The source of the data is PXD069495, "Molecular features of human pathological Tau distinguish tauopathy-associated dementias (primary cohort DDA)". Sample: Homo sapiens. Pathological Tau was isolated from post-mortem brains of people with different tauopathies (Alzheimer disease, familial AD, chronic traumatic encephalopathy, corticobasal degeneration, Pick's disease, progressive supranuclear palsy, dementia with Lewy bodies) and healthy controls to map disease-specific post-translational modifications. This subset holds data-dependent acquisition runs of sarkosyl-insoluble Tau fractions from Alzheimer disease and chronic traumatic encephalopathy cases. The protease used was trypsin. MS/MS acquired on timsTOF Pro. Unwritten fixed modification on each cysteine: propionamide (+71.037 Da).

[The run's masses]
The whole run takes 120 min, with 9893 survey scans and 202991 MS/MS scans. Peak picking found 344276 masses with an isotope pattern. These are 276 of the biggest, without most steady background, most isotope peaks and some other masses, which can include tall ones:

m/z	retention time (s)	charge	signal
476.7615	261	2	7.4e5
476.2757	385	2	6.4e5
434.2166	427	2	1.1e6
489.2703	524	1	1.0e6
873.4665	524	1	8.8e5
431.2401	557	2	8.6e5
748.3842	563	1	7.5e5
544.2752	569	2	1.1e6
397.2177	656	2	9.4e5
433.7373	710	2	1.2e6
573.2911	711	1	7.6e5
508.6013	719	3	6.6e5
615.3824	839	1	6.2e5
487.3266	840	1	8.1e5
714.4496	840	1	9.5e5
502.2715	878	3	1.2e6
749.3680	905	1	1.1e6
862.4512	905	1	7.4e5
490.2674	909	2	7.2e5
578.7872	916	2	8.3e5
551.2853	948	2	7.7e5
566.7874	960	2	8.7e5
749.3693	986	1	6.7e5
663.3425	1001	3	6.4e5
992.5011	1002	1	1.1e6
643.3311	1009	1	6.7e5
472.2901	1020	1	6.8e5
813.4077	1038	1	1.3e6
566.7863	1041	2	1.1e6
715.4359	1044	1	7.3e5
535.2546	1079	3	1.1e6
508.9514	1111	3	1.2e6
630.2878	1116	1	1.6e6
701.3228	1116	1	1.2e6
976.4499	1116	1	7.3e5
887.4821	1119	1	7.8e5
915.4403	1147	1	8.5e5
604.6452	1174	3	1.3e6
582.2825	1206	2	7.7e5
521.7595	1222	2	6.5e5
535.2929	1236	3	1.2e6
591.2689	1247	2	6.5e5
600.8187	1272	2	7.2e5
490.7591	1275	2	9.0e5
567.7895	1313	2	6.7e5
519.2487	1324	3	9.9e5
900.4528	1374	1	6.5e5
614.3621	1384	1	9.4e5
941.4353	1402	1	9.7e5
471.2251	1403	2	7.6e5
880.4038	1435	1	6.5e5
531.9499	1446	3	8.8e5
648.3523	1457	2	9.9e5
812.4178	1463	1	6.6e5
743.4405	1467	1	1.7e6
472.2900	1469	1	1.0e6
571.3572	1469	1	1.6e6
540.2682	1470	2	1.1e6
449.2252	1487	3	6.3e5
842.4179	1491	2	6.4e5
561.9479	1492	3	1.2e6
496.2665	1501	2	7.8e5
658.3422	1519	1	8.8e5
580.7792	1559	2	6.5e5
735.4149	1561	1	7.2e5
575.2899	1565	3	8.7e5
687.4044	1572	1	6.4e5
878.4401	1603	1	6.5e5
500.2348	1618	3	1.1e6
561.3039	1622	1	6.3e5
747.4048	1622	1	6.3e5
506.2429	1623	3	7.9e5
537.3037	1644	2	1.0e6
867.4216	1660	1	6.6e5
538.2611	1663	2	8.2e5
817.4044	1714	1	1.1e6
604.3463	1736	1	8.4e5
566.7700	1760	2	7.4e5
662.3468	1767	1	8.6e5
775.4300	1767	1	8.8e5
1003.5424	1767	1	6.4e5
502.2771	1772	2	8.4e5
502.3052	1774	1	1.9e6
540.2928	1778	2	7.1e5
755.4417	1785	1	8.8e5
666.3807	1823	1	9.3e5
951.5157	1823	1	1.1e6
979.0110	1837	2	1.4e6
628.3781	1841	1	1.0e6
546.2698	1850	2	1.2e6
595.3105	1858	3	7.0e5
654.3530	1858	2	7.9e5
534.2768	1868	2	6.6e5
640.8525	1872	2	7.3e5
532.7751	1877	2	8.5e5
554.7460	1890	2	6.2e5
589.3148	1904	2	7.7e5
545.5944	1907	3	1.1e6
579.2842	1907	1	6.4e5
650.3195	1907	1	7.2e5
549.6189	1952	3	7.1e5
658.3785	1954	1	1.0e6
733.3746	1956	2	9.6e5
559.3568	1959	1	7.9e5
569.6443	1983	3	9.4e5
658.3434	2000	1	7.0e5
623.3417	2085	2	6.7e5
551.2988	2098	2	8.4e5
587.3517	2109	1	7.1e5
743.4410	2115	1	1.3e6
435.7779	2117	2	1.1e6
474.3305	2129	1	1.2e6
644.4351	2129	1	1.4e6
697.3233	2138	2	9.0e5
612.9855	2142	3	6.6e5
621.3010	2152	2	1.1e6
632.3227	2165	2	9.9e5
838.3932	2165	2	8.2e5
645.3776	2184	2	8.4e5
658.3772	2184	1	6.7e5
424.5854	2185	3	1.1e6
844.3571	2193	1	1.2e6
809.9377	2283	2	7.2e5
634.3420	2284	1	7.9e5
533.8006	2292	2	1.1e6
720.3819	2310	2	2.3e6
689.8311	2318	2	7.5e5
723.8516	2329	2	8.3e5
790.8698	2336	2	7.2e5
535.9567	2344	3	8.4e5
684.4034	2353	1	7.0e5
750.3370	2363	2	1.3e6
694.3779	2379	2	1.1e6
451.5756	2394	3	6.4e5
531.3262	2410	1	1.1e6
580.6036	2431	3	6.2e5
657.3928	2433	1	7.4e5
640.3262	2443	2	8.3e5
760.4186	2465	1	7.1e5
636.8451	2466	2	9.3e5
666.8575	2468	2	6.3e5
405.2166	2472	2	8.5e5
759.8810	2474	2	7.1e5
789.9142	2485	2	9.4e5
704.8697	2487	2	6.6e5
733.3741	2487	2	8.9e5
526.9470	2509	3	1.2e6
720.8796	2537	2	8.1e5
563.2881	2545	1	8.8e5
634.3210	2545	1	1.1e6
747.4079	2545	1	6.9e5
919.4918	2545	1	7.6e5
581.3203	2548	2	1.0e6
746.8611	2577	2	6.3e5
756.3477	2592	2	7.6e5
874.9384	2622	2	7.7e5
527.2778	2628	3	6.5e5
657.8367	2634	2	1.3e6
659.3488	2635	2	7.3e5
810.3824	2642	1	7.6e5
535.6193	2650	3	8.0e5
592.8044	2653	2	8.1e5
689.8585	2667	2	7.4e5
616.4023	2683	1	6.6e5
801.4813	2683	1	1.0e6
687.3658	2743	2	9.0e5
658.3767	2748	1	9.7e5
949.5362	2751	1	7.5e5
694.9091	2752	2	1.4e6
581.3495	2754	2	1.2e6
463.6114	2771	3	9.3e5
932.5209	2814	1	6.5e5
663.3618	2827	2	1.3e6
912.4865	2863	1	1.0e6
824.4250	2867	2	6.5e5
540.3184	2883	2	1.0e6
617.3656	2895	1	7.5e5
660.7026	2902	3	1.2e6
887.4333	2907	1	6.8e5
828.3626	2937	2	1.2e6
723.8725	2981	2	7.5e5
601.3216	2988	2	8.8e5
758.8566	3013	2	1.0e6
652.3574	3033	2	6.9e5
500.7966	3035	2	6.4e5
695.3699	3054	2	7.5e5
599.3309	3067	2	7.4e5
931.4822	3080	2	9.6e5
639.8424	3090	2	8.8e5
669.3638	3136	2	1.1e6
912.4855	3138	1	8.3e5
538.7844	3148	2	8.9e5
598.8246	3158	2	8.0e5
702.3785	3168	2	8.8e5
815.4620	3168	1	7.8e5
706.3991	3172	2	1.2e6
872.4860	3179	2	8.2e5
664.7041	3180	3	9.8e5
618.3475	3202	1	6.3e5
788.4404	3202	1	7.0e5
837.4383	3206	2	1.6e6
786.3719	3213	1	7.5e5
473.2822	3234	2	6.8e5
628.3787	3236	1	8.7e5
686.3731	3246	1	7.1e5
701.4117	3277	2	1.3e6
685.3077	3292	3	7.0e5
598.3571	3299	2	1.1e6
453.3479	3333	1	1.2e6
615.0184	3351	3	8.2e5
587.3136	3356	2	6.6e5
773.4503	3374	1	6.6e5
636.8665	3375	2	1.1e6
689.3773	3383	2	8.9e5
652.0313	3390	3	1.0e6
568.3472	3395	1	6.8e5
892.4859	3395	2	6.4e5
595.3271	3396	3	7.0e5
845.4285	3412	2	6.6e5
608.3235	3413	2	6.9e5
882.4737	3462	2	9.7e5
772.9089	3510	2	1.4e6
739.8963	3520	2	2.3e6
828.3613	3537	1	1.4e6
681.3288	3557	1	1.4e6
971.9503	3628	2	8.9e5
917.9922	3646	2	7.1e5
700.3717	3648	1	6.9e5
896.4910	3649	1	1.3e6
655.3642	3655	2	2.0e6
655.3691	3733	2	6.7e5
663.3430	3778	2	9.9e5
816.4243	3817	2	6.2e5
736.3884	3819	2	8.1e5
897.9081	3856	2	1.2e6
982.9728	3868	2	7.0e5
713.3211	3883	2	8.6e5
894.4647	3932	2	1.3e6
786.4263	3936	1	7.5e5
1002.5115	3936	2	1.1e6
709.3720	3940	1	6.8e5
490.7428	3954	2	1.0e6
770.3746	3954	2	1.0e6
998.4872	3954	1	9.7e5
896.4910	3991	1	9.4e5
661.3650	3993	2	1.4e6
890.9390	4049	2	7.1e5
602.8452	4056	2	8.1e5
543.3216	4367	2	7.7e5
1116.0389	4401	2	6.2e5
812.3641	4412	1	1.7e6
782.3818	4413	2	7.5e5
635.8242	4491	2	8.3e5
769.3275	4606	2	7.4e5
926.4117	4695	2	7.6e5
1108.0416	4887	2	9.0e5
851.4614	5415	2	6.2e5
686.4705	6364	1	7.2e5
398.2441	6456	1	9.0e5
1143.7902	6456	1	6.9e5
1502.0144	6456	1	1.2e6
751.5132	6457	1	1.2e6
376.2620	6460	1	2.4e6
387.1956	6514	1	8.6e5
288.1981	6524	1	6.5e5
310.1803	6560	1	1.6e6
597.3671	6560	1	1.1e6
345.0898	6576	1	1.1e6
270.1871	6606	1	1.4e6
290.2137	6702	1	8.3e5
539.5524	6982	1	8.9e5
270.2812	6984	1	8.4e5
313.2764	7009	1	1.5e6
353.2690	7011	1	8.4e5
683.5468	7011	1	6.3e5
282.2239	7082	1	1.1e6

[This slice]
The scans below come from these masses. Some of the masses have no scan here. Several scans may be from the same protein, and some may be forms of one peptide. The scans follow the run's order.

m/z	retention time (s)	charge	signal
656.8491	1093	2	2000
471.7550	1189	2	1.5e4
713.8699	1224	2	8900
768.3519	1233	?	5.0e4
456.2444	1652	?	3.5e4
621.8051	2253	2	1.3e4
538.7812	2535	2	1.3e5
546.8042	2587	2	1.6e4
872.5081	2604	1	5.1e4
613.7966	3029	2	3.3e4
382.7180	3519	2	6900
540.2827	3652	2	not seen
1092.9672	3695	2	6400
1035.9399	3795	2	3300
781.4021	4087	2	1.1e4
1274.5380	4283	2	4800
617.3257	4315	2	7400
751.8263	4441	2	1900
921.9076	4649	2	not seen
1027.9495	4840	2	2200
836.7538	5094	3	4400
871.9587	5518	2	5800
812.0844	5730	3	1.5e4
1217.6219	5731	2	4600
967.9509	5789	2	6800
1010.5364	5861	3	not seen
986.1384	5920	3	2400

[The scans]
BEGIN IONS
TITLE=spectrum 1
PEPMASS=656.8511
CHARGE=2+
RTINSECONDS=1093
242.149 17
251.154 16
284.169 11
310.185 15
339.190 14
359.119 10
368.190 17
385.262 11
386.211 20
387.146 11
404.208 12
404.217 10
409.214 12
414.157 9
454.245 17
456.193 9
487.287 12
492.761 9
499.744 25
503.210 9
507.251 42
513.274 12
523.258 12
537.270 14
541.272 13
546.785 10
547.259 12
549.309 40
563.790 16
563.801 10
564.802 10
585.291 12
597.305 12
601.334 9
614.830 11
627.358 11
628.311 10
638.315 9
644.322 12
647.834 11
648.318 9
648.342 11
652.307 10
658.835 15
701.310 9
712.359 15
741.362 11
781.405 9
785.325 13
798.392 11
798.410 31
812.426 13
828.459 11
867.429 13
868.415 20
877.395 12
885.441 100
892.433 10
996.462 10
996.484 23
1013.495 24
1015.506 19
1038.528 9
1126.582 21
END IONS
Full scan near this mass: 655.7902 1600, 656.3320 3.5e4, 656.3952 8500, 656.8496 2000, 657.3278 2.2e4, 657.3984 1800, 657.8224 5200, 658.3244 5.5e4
Assigned peaks: {"404.217": "y3 +QEK", "541.272": "y4 +H", "628.311": "y5 +S", "798.410": "y7 +GL", "885.441": "y8 +S", "1013.495": "y9 +Q", "507.251": "y9^2+", "1126.582": "y10 +L", "563.801": "y10^2+", "386.211": "y3-H2O", "523.258": "y4-H2O", "867.429": "y8-H2O", "868.415": "y8-NH3", "996.484": "y9-NH3", "647.834": "prec-H2O^2+", "648.342": "prec-NH3^2+"}
Best candidate: SVLQSGLSHQEK, 99%
From: AMP deaminase 3 (AMPD3, Q01432)

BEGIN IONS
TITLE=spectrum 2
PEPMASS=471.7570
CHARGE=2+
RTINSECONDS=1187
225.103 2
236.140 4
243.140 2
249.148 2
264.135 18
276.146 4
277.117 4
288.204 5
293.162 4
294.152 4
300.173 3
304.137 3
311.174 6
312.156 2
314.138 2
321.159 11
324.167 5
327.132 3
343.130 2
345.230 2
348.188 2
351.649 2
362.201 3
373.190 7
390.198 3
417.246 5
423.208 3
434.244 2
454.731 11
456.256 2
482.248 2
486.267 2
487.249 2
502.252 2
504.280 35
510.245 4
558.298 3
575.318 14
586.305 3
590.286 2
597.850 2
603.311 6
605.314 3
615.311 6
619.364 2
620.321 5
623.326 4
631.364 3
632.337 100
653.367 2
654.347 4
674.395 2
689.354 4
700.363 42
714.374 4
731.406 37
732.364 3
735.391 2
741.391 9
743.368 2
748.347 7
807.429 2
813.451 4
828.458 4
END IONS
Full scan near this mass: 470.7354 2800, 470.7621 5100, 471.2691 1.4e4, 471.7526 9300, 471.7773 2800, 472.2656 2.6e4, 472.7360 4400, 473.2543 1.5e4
Assigned peaks: {"288.204": "y2 +LR", "417.246": "y3 +E", "504.280": "y4 +S", "575.318": "y5 +A", "632.337": "y6 +G", "731.406": "y7 +V", "828.458": "y8 +P", "311.174": "b3 +NPV", "486.267": "y4-H2O", "487.249": "y4-NH3", "615.311": "y6-NH3", "714.374": "y7-NH3", "293.162": "b3-H2O"}
Best candidate: NPVGASELR, 99%
From: AMP deaminase 3 (AMPD3, Q01432) (or a close relative)

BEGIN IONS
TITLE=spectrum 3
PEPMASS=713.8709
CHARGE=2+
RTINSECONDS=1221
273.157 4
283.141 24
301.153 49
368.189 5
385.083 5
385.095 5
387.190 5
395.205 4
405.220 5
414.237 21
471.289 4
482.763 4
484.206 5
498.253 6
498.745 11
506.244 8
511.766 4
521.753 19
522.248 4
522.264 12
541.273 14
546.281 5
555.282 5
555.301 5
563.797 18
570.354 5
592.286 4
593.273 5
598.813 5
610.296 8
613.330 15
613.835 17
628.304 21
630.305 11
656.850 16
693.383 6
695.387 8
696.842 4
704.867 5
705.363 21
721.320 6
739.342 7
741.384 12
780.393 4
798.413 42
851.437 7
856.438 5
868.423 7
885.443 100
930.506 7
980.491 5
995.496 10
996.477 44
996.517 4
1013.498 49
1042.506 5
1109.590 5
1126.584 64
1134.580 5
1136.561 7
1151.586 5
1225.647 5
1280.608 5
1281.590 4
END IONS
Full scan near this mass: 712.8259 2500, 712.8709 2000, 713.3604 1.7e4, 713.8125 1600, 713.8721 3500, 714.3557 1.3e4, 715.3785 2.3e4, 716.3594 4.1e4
Relative to scan 1, the neutral mass is about 114.04 Da heavier. The peaks in common include that scan's y4, y5, y7, y8, y9, y10 and y10^2+.
Assigned peaks: {"541.273": "y4", "628.304": "y5 +S", "741.384": "y6 +L", "798.413": "y7 +G", "885.443": "y8 +S", "1013.498": "y9 +Q", "1126.584": "y10 +L", "563.797": "y10^2+", "1225.647": "y11 +V", "613.330": "y11^2+", "656.850": "y12^2+ +S", "301.153": "b3 +NSV", "414.237": "b4 +L", "1151.586": "b11", "1280.608": "b12 +E", "387.190": "y3-NH3", "610.296": "y5-H2O", "780.393": "y7-H2O", "868.423": "y8-NH3", "995.496": "y9-H2O", "996.477": "y9-NH3", "498.253": "y9-H2O^2+", "498.745": "y9-NH3^2+", "555.282": "y10-NH3^2+", "283.141": "b3-H2O", "273.157": "a3", "704.867": "prec-H2O^2+", "705.363": "prec-NH3^2+", "395.205": "internal GLSH", "613.835": "y11^2+ 13C"}
Best candidate: NSVLQSGLSHQEK, 99%
From: AMP deaminase 3 (AMPD3, Q01432)

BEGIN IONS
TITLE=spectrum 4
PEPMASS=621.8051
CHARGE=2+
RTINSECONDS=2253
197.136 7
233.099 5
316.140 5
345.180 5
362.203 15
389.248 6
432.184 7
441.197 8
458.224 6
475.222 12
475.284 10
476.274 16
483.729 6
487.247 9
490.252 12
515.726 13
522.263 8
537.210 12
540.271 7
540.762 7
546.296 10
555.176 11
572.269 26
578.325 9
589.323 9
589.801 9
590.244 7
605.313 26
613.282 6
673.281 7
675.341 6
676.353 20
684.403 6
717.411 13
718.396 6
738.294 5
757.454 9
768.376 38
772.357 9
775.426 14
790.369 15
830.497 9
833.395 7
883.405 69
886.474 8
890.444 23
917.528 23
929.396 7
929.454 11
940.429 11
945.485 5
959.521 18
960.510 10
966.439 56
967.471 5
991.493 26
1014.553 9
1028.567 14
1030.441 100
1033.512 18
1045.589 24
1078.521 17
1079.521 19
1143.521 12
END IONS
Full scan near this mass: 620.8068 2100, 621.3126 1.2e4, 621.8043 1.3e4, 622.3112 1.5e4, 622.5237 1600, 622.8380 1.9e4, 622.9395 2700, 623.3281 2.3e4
Assigned peaks: {"476.274": "y4", "605.313": "y5 +E", "768.376": "y6 +Y", "883.405": "y7 +D", "1030.441": "y8 +M[Oxidation]", "515.726": "y8^2+", "1143.521": "y9 +I", "572.269": "y9^2+", "475.222": "b4", "966.439": "y8-CH4SO", "1079.521": "y9-CH4SO", "540.271": "y9-CH4SO^2+", "589.801": "prec-CH4SO^2+", "613.282": "prec-NH3^2+", "555.176": "internal M[Oxidation]DYE"}
Best candidate: VIM[Oxidation]DYESLEK, 99%
From: Purine nucleoside phosphorylase (PNP, P00491)
Likely interfering peptide: YSTDVSVDEVK, charge 2, m/z 621.31; its peaks: y4 490.252, y5 589.323, y6 676.353, y8 890.444, y9 991.493, y10 1078.521

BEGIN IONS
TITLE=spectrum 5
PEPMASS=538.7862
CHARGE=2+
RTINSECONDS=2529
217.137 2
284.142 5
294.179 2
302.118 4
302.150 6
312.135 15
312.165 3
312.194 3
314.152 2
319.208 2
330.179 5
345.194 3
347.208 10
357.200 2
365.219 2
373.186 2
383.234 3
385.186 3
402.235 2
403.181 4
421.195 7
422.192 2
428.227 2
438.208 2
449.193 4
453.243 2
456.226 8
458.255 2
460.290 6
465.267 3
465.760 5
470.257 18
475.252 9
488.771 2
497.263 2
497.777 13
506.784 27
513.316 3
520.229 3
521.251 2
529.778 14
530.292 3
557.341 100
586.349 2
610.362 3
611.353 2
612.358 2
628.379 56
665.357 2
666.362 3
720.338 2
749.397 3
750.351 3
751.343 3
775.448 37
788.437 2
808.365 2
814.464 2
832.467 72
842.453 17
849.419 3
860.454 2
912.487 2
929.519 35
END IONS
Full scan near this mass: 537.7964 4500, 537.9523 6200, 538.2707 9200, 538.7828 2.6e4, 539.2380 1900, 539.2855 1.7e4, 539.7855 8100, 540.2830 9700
Assigned peaks: {"347.208": "y3 +TAR", "460.290": "y4 +L", "557.341": "y5 +P", "628.379": "y6 +A", "775.448": "y7 +F", "832.467": "y8 +G", "929.519": "y9 +P", "465.267": "y9^2+", "302.118": "b3 +M[Oxidation]PG", "449.193": "b4 +F", "520.229": "b5 +A", "330.179": "y3-NH3", "610.362": "y6-H2O", "611.353": "y6-NH3", "814.464": "y8-H2O", "912.487": "y9-NH3", "385.186": "b4-CH4SO", "456.226": "b5-CH4SO", "666.362": "b7-CH4SO", "421.195": "a4", "506.784": "prec-CH4SO^2+", "529.778": "prec-H2O^2+", "302.150": "internal PGF", "312.194": "internal PLT", "373.186": "internal PGFA"}
Best candidate: M[Oxidation]PGFAPLTAR, 98%
From: Tubulin beta-3 chain (TUBB3, Q13509)

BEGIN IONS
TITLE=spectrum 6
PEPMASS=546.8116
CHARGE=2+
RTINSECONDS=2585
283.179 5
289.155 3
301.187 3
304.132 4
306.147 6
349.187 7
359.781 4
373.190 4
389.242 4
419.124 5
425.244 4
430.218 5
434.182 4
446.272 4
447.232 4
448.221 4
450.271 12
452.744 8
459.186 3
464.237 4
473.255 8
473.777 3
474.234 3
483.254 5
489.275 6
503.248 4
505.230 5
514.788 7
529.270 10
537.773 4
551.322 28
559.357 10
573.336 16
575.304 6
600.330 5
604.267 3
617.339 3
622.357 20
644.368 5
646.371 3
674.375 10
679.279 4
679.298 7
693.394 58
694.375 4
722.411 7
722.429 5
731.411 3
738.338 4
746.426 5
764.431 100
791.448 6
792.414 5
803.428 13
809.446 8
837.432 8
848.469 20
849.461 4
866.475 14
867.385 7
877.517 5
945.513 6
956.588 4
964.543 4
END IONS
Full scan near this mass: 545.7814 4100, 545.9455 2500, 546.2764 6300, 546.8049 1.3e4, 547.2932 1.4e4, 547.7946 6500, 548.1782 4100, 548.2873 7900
Assigned peaks: {"450.271": "y4", "551.322": "y5 +T", "622.357": "y6 +A", "693.394": "y7 +A", "764.431": "y8 +A", "877.517": "y9 +I", "964.543": "y10 +S", "746.426": "y8-H2O", "473.777": "y10-H2O^2+", "306.147": "internal TGF"}
Best candidate: AGSIAAATGFVK, 99%
From: Alpha-synuclein (SNCA, P37840)

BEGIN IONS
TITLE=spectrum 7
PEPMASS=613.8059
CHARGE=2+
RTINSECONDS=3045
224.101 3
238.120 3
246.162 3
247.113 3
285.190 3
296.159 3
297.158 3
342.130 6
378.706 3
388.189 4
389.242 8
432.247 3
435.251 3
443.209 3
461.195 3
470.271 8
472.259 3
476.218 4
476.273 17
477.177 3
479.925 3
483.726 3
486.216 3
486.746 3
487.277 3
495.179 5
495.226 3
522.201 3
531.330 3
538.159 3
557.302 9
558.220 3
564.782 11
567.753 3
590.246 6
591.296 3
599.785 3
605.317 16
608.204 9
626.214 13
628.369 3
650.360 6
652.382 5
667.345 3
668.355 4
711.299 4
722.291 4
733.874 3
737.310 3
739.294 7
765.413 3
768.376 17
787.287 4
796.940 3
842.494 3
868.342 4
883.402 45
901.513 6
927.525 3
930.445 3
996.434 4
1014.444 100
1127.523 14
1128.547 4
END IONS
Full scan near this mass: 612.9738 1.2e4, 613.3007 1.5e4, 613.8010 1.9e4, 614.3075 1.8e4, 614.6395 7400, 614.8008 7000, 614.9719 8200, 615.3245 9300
Compared with scan 4, this peptide measures about 16.00 Da lighter. Shared peaks include scan 4's y4, y5, y6 and y7. Shifted by that mass: scan 4's y8 to 1014.444, y9 to 1127.523.
Assigned peaks: {"389.242": "y3 +LEK", "476.273": "y4 +S", "605.317": "y5 +E", "768.376": "y6 +Y", "883.402": "y7 +D", "1014.444": "y8 +M", "1127.523": "y9 +I", "996.434": "y8-H2O"}
Best candidate: VIMDYESLEK, 99%
From: Purine nucleoside phosphorylase (PNP, P00491)

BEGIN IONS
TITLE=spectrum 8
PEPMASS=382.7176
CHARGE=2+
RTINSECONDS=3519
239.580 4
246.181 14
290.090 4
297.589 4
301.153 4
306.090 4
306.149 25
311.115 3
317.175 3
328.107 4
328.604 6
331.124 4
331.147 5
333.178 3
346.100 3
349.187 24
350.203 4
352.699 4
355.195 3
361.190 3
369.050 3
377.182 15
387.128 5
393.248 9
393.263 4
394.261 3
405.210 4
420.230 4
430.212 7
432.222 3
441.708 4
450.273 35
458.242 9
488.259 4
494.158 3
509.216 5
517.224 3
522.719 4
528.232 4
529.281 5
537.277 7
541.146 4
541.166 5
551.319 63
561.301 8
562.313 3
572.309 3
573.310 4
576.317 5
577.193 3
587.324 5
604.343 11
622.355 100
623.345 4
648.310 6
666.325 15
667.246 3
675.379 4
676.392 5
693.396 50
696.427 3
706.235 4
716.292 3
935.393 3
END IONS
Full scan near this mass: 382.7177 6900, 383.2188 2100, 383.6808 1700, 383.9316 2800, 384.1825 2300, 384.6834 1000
Compared with scan 6, the neutral mass is about 328.19 Da lighter. Recurring here: scan 6's y4, y5, y6 and y7.
Assigned peaks: {"246.181": "y2 +VK", "393.248": "y3 +F", "450.273": "y4 +G", "551.319": "y5 +T", "622.355": "y6 +A", "693.396": "y7 +A", "604.343": "y6-H2O", "675.379": "y7-H2O", "301.153": "internal AATG", "377.182": "internal ATGF", "405.210": "internal TGFV"}
Best candidate: AAATGFVK, 99%
From: Alpha-synuclein (SNCA, P37840)

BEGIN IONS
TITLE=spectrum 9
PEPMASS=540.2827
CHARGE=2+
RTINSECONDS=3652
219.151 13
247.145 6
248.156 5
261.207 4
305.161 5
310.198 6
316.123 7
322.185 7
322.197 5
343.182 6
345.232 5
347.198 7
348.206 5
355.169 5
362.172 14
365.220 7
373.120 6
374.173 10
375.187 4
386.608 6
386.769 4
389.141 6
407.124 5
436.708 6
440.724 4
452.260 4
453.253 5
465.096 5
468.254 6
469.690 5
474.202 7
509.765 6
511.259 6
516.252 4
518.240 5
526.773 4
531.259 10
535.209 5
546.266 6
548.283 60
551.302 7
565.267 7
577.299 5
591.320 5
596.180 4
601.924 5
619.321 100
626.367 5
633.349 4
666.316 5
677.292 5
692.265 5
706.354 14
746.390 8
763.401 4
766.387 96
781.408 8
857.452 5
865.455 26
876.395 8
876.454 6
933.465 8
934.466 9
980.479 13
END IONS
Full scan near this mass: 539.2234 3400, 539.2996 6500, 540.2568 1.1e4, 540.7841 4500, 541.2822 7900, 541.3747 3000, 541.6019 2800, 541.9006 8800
Assigned peaks: {"322.185": "y2 +FR", "548.283": "y4 +PE", "619.321": "y5 +A", "766.387": "y6 +F", "865.455": "y7 +V", "980.479": "y8 +D", "305.161": "y2-NH3", "531.259": "y4-NH3", "375.187": "y6-NH3^2+", "247.145": "internal VF", "362.172": "internal DVF", "374.173": "internal PEF"}
Best candidate: VDVFAPEFR, 99%
From: WASH complex subunit 4 (WASHC4, Q2M389)

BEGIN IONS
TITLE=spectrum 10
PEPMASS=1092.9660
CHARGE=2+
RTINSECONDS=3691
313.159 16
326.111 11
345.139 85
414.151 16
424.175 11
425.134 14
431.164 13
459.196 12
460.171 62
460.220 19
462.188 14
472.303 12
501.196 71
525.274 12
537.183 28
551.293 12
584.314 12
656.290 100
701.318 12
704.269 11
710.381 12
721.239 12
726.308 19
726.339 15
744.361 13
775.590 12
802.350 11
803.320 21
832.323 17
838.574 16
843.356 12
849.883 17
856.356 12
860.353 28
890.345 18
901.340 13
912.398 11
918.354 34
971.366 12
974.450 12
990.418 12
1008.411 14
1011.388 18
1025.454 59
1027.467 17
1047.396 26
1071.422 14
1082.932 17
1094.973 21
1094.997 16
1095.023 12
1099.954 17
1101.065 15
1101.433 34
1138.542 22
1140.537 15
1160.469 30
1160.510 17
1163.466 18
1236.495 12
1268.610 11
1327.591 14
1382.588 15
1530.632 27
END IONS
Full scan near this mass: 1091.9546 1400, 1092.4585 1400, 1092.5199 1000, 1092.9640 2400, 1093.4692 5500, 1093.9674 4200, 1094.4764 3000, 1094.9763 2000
Assigned peaks: {"345.139": "y3 +PDN", "460.171": "y4 +D", "656.290": "y6 +PV", "803.320": "y7 +M[Oxidation]", "918.354": "y8 +D", "1047.396": "y9 +E", "1160.469": "y10 +L", "501.196": "b5", "726.308": "b7 +PQ", "1025.454": "b10 +EGI", "1138.542": "b11 +L", "901.340": "y8-NH3"}
Best candidate: NEEGAPQEGILEDM[Oxidation]PVDPDN, 90%
From: Alpha-synuclein (SNCA, P37840)

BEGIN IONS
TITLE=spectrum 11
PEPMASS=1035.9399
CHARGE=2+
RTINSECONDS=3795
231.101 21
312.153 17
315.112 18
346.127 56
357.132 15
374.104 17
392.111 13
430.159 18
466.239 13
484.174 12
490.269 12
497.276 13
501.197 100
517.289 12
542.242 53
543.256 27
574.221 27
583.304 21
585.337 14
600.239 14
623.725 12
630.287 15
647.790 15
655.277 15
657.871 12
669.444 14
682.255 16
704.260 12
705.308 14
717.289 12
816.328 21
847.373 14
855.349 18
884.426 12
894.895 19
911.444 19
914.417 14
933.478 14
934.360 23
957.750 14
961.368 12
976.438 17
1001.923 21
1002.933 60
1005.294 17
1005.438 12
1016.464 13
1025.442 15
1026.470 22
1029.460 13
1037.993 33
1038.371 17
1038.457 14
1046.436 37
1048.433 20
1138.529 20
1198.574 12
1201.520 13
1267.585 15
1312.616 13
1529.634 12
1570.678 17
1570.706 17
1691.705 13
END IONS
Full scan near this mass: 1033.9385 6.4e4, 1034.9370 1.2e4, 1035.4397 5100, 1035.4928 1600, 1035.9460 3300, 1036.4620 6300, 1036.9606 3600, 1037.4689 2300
Compared with scan 10, this peptide measures about 114.05 Da lighter. Recurring here: scan 10's b5, b10 and b11. Moved by the same mass: scan 10's y4 to 346.127 (y3 here), y6 to 542.242 (y5 here), y10 to 1046.436 (y9 here).
Assigned peaks: {"231.101": "y2 +PD", "346.127": "y3 +D", "542.242": "y5 +PV", "1046.436": "y9", "1570.706": "y14", "430.159": "b4", "501.197": "b5 +A", "855.349": "b8 +PQE", "1025.442": "b10 +GI", "1138.529": "b11 +L", "1267.585": "b12 +E", "1529.634": "b14 +DM[Oxidation]", "484.174": "b5-NH3", "374.104": "internal EDM[Oxidation]-H2O", "392.111": "internal EDM[Oxidation]"}
Best candidate: NEEGAPQEGILEDM[Oxidation]PVDPD, 99%
From: Alpha-synuclein (SNCA, P37840)

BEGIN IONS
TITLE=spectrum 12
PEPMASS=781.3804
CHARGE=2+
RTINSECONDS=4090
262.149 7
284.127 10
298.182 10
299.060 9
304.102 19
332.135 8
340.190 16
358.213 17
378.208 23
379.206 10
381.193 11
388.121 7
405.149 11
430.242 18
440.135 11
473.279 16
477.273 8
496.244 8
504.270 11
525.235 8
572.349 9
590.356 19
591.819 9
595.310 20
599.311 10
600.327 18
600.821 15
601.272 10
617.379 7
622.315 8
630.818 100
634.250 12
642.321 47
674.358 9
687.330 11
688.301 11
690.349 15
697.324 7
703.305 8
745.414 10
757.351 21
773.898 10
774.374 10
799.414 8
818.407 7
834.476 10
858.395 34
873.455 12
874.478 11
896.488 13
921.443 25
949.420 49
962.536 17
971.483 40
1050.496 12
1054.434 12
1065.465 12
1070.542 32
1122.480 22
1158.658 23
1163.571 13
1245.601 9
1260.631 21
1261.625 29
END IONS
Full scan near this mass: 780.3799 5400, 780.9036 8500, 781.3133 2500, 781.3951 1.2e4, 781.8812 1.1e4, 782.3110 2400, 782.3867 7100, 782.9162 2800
Assigned peaks: {"358.213": "y3 +NPK", "774.374": "y6 +ECI", "921.443": "y7 +F", "1050.496": "y8 +E", "1163.571": "y9 +L", "1260.631": "y10 +P", "630.818": "y10^2+", "757.351": "y6-NH3", "622.315": "y10-NH3^2+", "284.127": "b3-H2O", "1261.625": "y10 13C"}
Best candidate: DSVPLEFECINPK, 99%
From: Copine-2 (CPNE2, Q96FN4)
Likely interfering peptide: LYTLVLTDPDAPSR, charge 2, m/z 780.92; its peaks: y2 262.149, y4 430.242, b5 590.356, y6 642.321, y8 858.395, y9 971.483, y10 1070.542

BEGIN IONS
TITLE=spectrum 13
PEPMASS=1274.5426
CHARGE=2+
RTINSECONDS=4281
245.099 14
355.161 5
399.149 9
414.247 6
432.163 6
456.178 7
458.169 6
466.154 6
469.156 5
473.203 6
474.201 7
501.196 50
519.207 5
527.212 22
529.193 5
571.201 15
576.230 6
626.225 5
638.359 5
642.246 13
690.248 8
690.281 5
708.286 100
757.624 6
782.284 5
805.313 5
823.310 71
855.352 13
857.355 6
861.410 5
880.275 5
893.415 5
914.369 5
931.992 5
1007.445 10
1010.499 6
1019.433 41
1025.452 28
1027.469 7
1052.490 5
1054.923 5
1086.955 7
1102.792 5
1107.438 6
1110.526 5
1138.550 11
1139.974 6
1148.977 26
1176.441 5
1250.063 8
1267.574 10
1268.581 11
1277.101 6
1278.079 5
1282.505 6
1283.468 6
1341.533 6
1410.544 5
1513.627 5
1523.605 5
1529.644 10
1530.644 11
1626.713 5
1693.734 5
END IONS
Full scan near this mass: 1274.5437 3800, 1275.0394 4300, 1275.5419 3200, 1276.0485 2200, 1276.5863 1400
Relative to scan 10, the neutral mass is about 363.15 Da heavier. Recurring here: scan 10's b5, b10 and b11. Moved by the same mass: scan 10's y3 to 708.286 (y6 here), y4 to 823.310 (y7 here), y6 to 1019.433 (y9 here), y9 to 1410.544 (y12 here), y10 to 1523.605 (y13 here).
Assigned peaks: {"708.286": "y6", "823.310": "y7 +D", "1019.433": "y9 +PV", "1410.544": "y12 +EDM[Oxidation]", "1523.605": "y13 +L", "1693.734": "y15 +GI", "501.196": "b5", "855.352": "b8 +PQE", "1025.452": "b10 +GI", "1138.550": "b11 +L", "1267.574": "b12 +E", "1529.644": "b14 +DM[Oxidation]", "1626.713": "b15 +P", "690.281": "y6-H2O", "805.313": "y7-H2O", "1007.445": "b10-H2O", "473.203": "a5", "355.161": "internal PQE", "527.212": "internal PDNEA", "1268.581": "b12 13C", "1530.644": "b14 13C"}
Best candidate: NEEGAPQEGILEDM[Oxidation]PVDPDNEAY, 90%
From: Alpha-synuclein (SNCA, P37840)

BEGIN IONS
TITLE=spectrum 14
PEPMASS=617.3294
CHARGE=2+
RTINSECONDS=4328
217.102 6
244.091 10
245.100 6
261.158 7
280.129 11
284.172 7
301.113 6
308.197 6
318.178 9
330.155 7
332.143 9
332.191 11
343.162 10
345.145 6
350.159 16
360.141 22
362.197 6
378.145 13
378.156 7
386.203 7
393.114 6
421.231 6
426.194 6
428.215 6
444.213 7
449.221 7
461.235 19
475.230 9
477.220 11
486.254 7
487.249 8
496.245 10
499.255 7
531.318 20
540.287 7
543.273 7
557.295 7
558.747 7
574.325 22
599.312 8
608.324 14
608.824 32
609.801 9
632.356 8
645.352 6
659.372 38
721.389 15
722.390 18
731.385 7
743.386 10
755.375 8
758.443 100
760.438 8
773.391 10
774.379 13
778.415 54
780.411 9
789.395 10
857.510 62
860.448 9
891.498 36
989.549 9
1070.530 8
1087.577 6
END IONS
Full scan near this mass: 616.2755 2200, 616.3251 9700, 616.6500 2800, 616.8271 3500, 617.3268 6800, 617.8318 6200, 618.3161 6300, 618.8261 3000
Assigned peaks: {"261.158": "y2 +NK", "332.191": "y3 +A", "461.235": "y4 +E", "574.325": "y5 +L", "721.389": "y6 +F", "778.415": "y7 +G", "891.498": "y8 +L", "244.091": "b2 +QD", "343.162": "b3 +V", "444.213": "y4-NH3", "557.295": "y5-NH3", "1087.577": "y10-H2O", "496.245": "b5-NH3", "1070.530": "b10-NH3", "608.324": "prec-H2O^2+", "608.824": "prec-NH3^2+", "428.215": "internal LEAN"}
Best candidate: QDVLGFLEANK, 99%
From: Adapter SH3BGRL (SH3BGRL, O75368)

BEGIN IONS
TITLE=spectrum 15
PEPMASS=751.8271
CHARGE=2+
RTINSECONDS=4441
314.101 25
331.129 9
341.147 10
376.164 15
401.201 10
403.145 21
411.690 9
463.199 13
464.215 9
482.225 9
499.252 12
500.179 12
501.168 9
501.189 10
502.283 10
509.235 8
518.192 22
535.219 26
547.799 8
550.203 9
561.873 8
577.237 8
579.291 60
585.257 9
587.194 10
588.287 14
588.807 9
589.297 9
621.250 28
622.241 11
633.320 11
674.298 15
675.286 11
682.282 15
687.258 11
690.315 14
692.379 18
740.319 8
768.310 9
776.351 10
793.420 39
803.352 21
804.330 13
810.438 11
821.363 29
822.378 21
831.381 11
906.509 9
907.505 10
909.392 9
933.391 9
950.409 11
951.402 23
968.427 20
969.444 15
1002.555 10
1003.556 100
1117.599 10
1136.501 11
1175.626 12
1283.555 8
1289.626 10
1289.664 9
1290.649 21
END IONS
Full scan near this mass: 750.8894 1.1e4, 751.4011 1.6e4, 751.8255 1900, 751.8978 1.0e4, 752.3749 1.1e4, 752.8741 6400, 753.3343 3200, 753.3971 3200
Assigned peaks: {"535.219": "y4", "682.282": "y5 +F", "674.298": "b6", "821.363": "b7 +F", "968.427": "b8 +F", "1283.555": "b10 +WE", "331.129": "y3-H2O", "518.192": "y4-NH3", "803.352": "b7-H2O", "804.330": "b7-NH3", "950.409": "b8-H2O", "951.402": "b8-NH3", "1136.501": "b9-H2O", "376.164": "internal NNF", "463.199": "internal FWE"}
Best candidate: TVACNNFFWENS, 85%
From: Protein S100-A1 (S100A1, P23297)

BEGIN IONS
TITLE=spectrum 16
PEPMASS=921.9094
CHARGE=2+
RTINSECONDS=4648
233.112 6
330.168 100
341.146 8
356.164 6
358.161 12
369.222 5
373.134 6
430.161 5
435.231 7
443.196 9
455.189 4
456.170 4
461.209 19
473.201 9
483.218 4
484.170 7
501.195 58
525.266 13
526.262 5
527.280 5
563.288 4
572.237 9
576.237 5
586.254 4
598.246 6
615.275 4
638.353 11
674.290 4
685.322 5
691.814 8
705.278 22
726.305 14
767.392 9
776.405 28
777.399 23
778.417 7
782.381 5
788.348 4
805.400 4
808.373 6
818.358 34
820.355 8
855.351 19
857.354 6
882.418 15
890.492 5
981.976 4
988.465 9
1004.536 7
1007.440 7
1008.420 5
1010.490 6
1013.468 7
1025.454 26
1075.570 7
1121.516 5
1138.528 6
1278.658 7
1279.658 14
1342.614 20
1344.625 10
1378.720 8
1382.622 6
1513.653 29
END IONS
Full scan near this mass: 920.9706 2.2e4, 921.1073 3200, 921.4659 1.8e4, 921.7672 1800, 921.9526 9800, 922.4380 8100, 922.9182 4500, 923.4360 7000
Relative to scan 11, the neutral mass is about 228.06 Da lighter. The peaks in common include scan 11's b4, b5, b8, b10 and b11. Moved by the same mass: that scan's y9 to 818.358 (y7 here).
Assigned peaks: {"233.112": "y2 +VD", "330.168": "y3 +P", "461.209": "y4 +M", "576.237": "y5 +D", "705.278": "y6 +E", "818.358": "y7 +L", "988.465": "y9 +GI", "1342.614": "y12 +PQE", "373.134": "b3 +NEE", "430.161": "b4 +G", "501.195": "b5 +A", "598.246": "b6 +P", "726.305": "b7 +Q", "855.351": "b8 +E", "1025.454": "b10 +GI", "1138.528": "b11 +L", "1382.622": "b13 +ED", "1513.653": "b14 +M", "443.196": "y4-H2O", "484.170": "b5-NH3", "1007.440": "b10-H2O", "1008.420": "b10-NH3", "1121.516": "b11-NH3", "473.201": "a5", "358.161": "internal LED", "525.266": "internal PQEGI", "638.353": "internal PQEGIL"}
Best candidate: NEEGAPQEGILEDMPVD, 99%
From: Alpha-synuclein (SNCA, P37840)

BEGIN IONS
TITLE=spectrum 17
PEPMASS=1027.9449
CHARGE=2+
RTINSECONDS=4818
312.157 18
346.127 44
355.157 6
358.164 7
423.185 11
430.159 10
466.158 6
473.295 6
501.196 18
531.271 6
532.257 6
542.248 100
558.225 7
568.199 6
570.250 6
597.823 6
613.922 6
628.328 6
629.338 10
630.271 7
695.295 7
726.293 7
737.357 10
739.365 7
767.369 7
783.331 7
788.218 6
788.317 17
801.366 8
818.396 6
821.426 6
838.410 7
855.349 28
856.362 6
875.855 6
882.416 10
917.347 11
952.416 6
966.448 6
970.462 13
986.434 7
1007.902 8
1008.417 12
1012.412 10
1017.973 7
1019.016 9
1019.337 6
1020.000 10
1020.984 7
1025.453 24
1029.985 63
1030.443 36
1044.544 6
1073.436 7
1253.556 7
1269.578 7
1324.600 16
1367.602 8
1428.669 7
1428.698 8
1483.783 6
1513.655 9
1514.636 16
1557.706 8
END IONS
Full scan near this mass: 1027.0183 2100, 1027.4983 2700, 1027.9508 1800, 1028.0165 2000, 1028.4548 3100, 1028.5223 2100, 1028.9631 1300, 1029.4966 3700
Relative to scan 11, the neutral mass is about 15.99 Da lighter. The peaks in common include scan 11's b4, b5, b8, b10, y3 and y5. Moved by the same mass: that scan's b14 to 1513.655, y9 to 1030.443.
Assigned peaks: {"346.127": "y3 +DPD", "542.248": "y5 +PV", "788.317": "y7 +DM", "1030.443": "y9 +LE", "430.159": "b4", "501.196": "b5 +A", "855.349": "b8 +PQE", "1025.453": "b10 +GI", "1513.655": "b14", "312.157": "internal PVD", "358.164": "internal LED"}
Best candidate: NEEGAPQEGILEDMPVDPD, 99%
From: Alpha-synuclein (SNCA, P37840)

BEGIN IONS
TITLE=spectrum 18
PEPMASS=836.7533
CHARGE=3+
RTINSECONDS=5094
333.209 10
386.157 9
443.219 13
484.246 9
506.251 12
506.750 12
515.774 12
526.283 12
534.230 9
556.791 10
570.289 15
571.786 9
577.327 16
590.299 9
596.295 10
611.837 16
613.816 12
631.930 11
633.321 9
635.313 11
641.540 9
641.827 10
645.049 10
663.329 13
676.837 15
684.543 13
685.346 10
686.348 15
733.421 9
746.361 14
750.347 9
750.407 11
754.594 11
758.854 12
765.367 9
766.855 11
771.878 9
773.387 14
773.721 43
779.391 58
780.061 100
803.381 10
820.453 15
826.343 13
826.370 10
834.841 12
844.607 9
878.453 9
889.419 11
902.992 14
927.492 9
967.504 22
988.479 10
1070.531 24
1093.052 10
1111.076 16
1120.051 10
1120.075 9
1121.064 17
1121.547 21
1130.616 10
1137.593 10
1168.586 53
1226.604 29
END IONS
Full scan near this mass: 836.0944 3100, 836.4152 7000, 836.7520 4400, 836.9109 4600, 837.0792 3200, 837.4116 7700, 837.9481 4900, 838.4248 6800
Assigned peaks: {"577.327": "y5", "733.421": "y7 +GV", "820.453": "y8 +S", "967.504": "y9 +M[Oxidation]", "484.246": "y9^2+", "570.289": "y11^2+ +AT", "1226.604": "y12 +S", "613.816": "y12^2+", "663.329": "y13^2+ +V", "1120.051": "y21^2+", "1168.586": "y22^2+ +P", "641.827": "b12^2+", "685.346": "b13^2+ +S", "1121.547": "y11-H2O", "779.391": "y15-H2O^2+", "633.321": "b12-NH3^2+", "676.837": "b13-NH3^2+"}
Best candidate: ATPTYGDLNHLVSATM[Oxidation]SGVTTSLR, 90%
From: Tubulin beta-3 chain (TUBB3, Q13509)

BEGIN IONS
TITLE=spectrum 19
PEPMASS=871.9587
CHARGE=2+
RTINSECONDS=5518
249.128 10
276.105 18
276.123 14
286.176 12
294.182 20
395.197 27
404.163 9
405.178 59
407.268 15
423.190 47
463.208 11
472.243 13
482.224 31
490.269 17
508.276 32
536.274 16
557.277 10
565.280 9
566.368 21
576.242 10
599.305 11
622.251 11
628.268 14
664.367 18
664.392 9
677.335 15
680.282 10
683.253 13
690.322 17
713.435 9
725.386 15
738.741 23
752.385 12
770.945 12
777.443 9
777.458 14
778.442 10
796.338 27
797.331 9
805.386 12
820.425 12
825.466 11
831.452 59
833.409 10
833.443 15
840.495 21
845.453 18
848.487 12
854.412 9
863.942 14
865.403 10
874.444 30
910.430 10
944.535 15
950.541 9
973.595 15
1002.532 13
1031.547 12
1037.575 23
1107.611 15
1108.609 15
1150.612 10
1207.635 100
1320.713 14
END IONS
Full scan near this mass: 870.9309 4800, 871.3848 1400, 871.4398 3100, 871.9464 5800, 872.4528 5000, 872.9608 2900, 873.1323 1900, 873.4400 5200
Assigned peaks: {"294.182": "y2 +FK", "407.268": "y3 +L", "664.367": "y5 +QE", "777.458": "y6 +I", "848.487": "y7 +A", "1150.612": "y10 +NST", "1207.635": "y11 +G", "1320.713": "y12 +I", "276.123": "b3 +SST", "423.190": "b4 +F", "536.274": "b5 +I", "831.452": "y7-NH3", "725.386": "y13-H2O^2+", "405.178": "b4-H2O", "690.322": "b7-NH3", "395.197": "a4", "508.276": "a5", "286.176": "internal TAI"}
Best candidate: SSTFIGNSTAIQELFK, 99%
From: Tubulin beta-3 chain (TUBB3, Q13509)

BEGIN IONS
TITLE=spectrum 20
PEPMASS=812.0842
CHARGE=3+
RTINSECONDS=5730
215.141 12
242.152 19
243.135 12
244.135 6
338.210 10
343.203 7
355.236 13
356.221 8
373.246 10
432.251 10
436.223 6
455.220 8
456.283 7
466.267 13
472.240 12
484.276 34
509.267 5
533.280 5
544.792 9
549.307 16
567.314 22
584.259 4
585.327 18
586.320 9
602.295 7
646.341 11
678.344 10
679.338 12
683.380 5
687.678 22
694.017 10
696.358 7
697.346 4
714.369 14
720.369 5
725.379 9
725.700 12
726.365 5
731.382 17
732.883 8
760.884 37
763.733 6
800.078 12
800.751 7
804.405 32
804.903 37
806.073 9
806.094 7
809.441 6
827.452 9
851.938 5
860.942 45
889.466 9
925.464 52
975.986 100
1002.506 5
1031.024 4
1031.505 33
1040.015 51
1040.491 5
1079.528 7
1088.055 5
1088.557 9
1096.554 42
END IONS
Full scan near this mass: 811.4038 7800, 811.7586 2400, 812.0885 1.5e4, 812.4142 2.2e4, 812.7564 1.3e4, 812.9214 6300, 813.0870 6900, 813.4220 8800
Assigned peaks: {"432.251": "y4", "646.341": "y6 +VD", "889.466": "y8 +KD", "509.267": "y9^2+ +Q", "1088.557": "y10 +A", "544.792": "y10^2+", "602.295": "y11^2+ +D", "760.884": "y14^2+ +GFL", "804.405": "y15^2+ +S", "860.942": "y16^2+ +L", "925.464": "y17^2+ +E", "975.986": "y18^2+ +T", "1040.015": "y19^2+ +Q", "1096.554": "y20^2+ +L", "243.135": "b2 +EL", "356.221": "b3 +L", "484.276": "b4 +Q", "585.327": "b5 +T", "714.369": "b6 +E", "827.452": "b7 +L", "343.203": "y3-H2O", "436.223": "y8-H2O^2+", "851.938": "y16-H2O^2+", "1031.024": "y19-H2O^2+", "1031.505": "y19-NH3^2+", "1088.055": "y20-NH3^2+", "338.210": "b3-H2O", "466.267": "b4-H2O", "567.314": "b5-H2O", "696.358": "b6-H2O", "697.346": "b6-NH3", "809.441": "b7-H2O", "215.141": "a2", "456.283": "a4", "806.073": "prec-H2O^3+", "242.152": "internal LQ", "355.236": "internal LLQ", "472.240": "internal LQTE", "804.903": "y15^2+ 13C"}
Best candidate: ELLQTELSGFLDAQKDVDAVDK, 99%
From: Protein S100-A1 (S100A1, P23297)

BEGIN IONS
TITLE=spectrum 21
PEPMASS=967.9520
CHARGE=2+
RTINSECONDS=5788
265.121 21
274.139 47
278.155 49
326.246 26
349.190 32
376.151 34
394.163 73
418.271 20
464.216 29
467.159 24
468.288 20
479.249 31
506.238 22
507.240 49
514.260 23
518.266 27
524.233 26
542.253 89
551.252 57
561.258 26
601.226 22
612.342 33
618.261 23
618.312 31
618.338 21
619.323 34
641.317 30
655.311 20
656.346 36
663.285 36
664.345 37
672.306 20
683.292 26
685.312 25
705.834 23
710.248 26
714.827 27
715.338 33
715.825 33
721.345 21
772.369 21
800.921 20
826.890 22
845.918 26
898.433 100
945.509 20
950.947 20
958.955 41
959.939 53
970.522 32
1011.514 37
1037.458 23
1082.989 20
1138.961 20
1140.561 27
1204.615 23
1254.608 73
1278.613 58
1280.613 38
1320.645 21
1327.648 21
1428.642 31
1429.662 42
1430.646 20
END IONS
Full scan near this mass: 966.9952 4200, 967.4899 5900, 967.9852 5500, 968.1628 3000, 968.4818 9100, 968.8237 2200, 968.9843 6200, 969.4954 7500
Assigned peaks: {"278.155": "y2 +MK", "349.190": "y3 +A", "464.216": "y4 +D", "551.252": "y5 +S", "664.345": "y6 +L", "898.433": "y8 +SF", "1011.514": "y9 +L", "1140.561": "y10 +E", "1254.608": "y11 +N", "1428.642": "y12 +C", "714.827": "y12^2+", "394.163": "b3 +YET", "507.240": "b4 +L", "1037.458": "b8", "705.834": "y12-H2O^2+", "376.151": "b3-H2O", "663.285": "b5-H2O", "265.121": "a2", "479.249": "a4", "958.955": "prec-H2O^2+"}
Best candidate: YETLCNELSFLSDAMK, 99%
From: AMP deaminase 3 (AMPD3, Q01432)

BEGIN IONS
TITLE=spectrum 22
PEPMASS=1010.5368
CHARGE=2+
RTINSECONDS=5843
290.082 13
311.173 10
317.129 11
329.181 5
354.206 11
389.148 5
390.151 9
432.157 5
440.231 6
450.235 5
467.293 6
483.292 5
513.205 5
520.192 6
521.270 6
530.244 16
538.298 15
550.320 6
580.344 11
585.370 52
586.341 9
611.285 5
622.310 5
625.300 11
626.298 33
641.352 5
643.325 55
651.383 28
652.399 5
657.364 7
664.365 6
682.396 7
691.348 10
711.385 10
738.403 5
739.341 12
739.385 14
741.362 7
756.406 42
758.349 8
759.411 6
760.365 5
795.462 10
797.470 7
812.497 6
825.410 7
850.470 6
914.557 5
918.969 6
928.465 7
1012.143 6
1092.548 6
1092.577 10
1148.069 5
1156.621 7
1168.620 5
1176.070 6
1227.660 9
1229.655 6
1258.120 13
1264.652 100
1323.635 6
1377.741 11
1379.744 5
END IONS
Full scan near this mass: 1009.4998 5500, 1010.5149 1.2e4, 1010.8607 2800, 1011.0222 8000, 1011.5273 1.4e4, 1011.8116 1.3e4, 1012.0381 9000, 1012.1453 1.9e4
Assigned peaks: {"625.300": "y4", "825.410": "y6 +SI", "1264.652": "y10", "1377.741": "y11 +I", "317.129": "b3 +AAC", "530.244": "b5 +VN", "643.325": "b6 +L", "756.406": "b7 +I", "626.298": "b6-NH3", "738.403": "b7-H2O", "739.385": "b7-NH3"}
Best candidate: AACVNLIPQITSIYEWK, 90%
From: Protein CutA (CUTA, O60888)

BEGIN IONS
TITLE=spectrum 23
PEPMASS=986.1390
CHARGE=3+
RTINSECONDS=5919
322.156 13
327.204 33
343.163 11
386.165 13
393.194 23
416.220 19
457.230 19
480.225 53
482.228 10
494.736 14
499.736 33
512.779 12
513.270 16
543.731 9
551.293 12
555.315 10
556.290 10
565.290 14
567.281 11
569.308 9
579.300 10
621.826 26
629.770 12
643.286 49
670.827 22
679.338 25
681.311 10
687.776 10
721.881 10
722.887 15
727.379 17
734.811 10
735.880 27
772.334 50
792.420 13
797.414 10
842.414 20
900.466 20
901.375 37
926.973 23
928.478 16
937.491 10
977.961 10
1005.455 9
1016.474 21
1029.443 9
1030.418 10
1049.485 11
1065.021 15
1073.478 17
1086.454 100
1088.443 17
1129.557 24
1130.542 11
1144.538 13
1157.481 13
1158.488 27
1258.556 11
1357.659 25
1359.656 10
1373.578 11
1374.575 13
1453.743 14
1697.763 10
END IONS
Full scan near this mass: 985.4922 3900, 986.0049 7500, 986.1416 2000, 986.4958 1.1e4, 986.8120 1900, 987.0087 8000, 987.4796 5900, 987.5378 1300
Assigned peaks: {"322.156": "y2 +M[Oxidation]R", "393.194": "y3 +A", "480.225": "y4 +S", "643.286": "y5 +Y", "772.334": "y6 +E", "901.375": "y7 +E", "1029.443": "y8 +Q", "1086.454": "y9 +G", "543.731": "y9^2+", "1157.481": "y10 +A", "1258.556": "y11 +T", "629.770": "y11^2+", "1373.578": "y12 +D", "327.204": "b3 +QVV", "555.315": "b5 +ID", "842.414": "b8 +GET", "1016.474": "b9 +C", "1129.557": "b10 +L", "1357.659": "b12 +LD", "734.811": "y13-H2O^2+", "1697.763": "y15-NH3", "1049.485": "y18-NH3^2+", "1453.743": "b13-NH3", "386.165": "internal AGQE", "457.230": "internal DILD", "1374.575": "y12 13C"}
Best candidate: QVVIDGETCLLDILDTAGQEEYSAM[Oxidation]R, 99%
From: GTPase HRas (HRAS, P01112) (or a close relative)

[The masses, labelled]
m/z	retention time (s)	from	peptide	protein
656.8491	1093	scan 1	SVLQSGLSHQEK	AMPD3
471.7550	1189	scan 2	NPVGASELR	AMPD3 (or a close relative)
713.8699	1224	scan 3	NSVLQSGLSHQEK	AMPD3
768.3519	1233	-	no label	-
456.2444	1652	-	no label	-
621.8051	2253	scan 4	VIM[Oxidation]DYESLEK	PNP
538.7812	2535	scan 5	M[Oxidation]PGFAPLTAR	TUBB3
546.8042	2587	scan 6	AGSIAAATGFVK	SNCA
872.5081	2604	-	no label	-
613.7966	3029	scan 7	VIMDYESLEK	PNP
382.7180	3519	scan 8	AAATGFVK	SNCA
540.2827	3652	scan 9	VDVFAPEFR	WASHC4
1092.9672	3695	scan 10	NEEGAPQEGILEDM[Oxidation]PVDPDN	SNCA
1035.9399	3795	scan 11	NEEGAPQEGILEDM[Oxidation]PVDPD	SNCA
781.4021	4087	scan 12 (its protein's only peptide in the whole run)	DSVPLEFECINPK	CPNE2 (rests on one peptide)
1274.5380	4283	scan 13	NEEGAPQEGILEDM[Oxidation]PVDPDNEAY	SNCA
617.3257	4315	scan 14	QDVLGFLEANK	SH3BGRL
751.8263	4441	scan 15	TVACNNFFWENS	S100A1
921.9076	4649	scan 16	NEEGAPQEGILEDMPVD	SNCA
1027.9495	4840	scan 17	NEEGAPQEGILEDMPVDPD	SNCA
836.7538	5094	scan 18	ATPTYGDLNHLVSATM[Oxidation]SGVTTSLR	TUBB3
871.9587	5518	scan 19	SSTFIGNSTAIQELFK	TUBB3
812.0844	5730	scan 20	ELLQTELSGFLDAQKDVDAVDK	S100A1
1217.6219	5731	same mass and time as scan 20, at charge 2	ELLQTELSGFLDAQKDVDAVDK	S100A1
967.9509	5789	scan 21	YETLCNELSFLSDAMK	AMPD3
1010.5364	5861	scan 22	AACVNLIPQITSIYEWK	CUTA
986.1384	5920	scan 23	QVVIDGETCLLDILDTAGQEEYSAM[Oxidation]R	HRAS (or a close relative)

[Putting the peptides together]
- Scans 1, 2, 3 and 21: 4 peptides of AMP deaminase 3 (AMPD3, Q01432). These scans cover residues 394-402, 699-711 and 743-758 of its 767 residues. 1 of the peptides could also come from a close relative.
- Scans 5, 18 and 19: 3 peptides of Tubulin beta-3 chain (TUBB3, Q13509). These scans cover residues 218-241, 267-276 and 364-379 of its 450 residues.
- Scans 6, 8, 10, 11, 13, 16 and 17: 6 peptides of Alpha-synuclein (SNCA, P37840). These scans cover residues 85-96 and 103-125 of its 140 residues.
- Scans 15 and 20: 2 peptides of Protein S100-A1 (S100A1, P23297). These scans cover residues 36-57 and 83-94 of its 94 residues.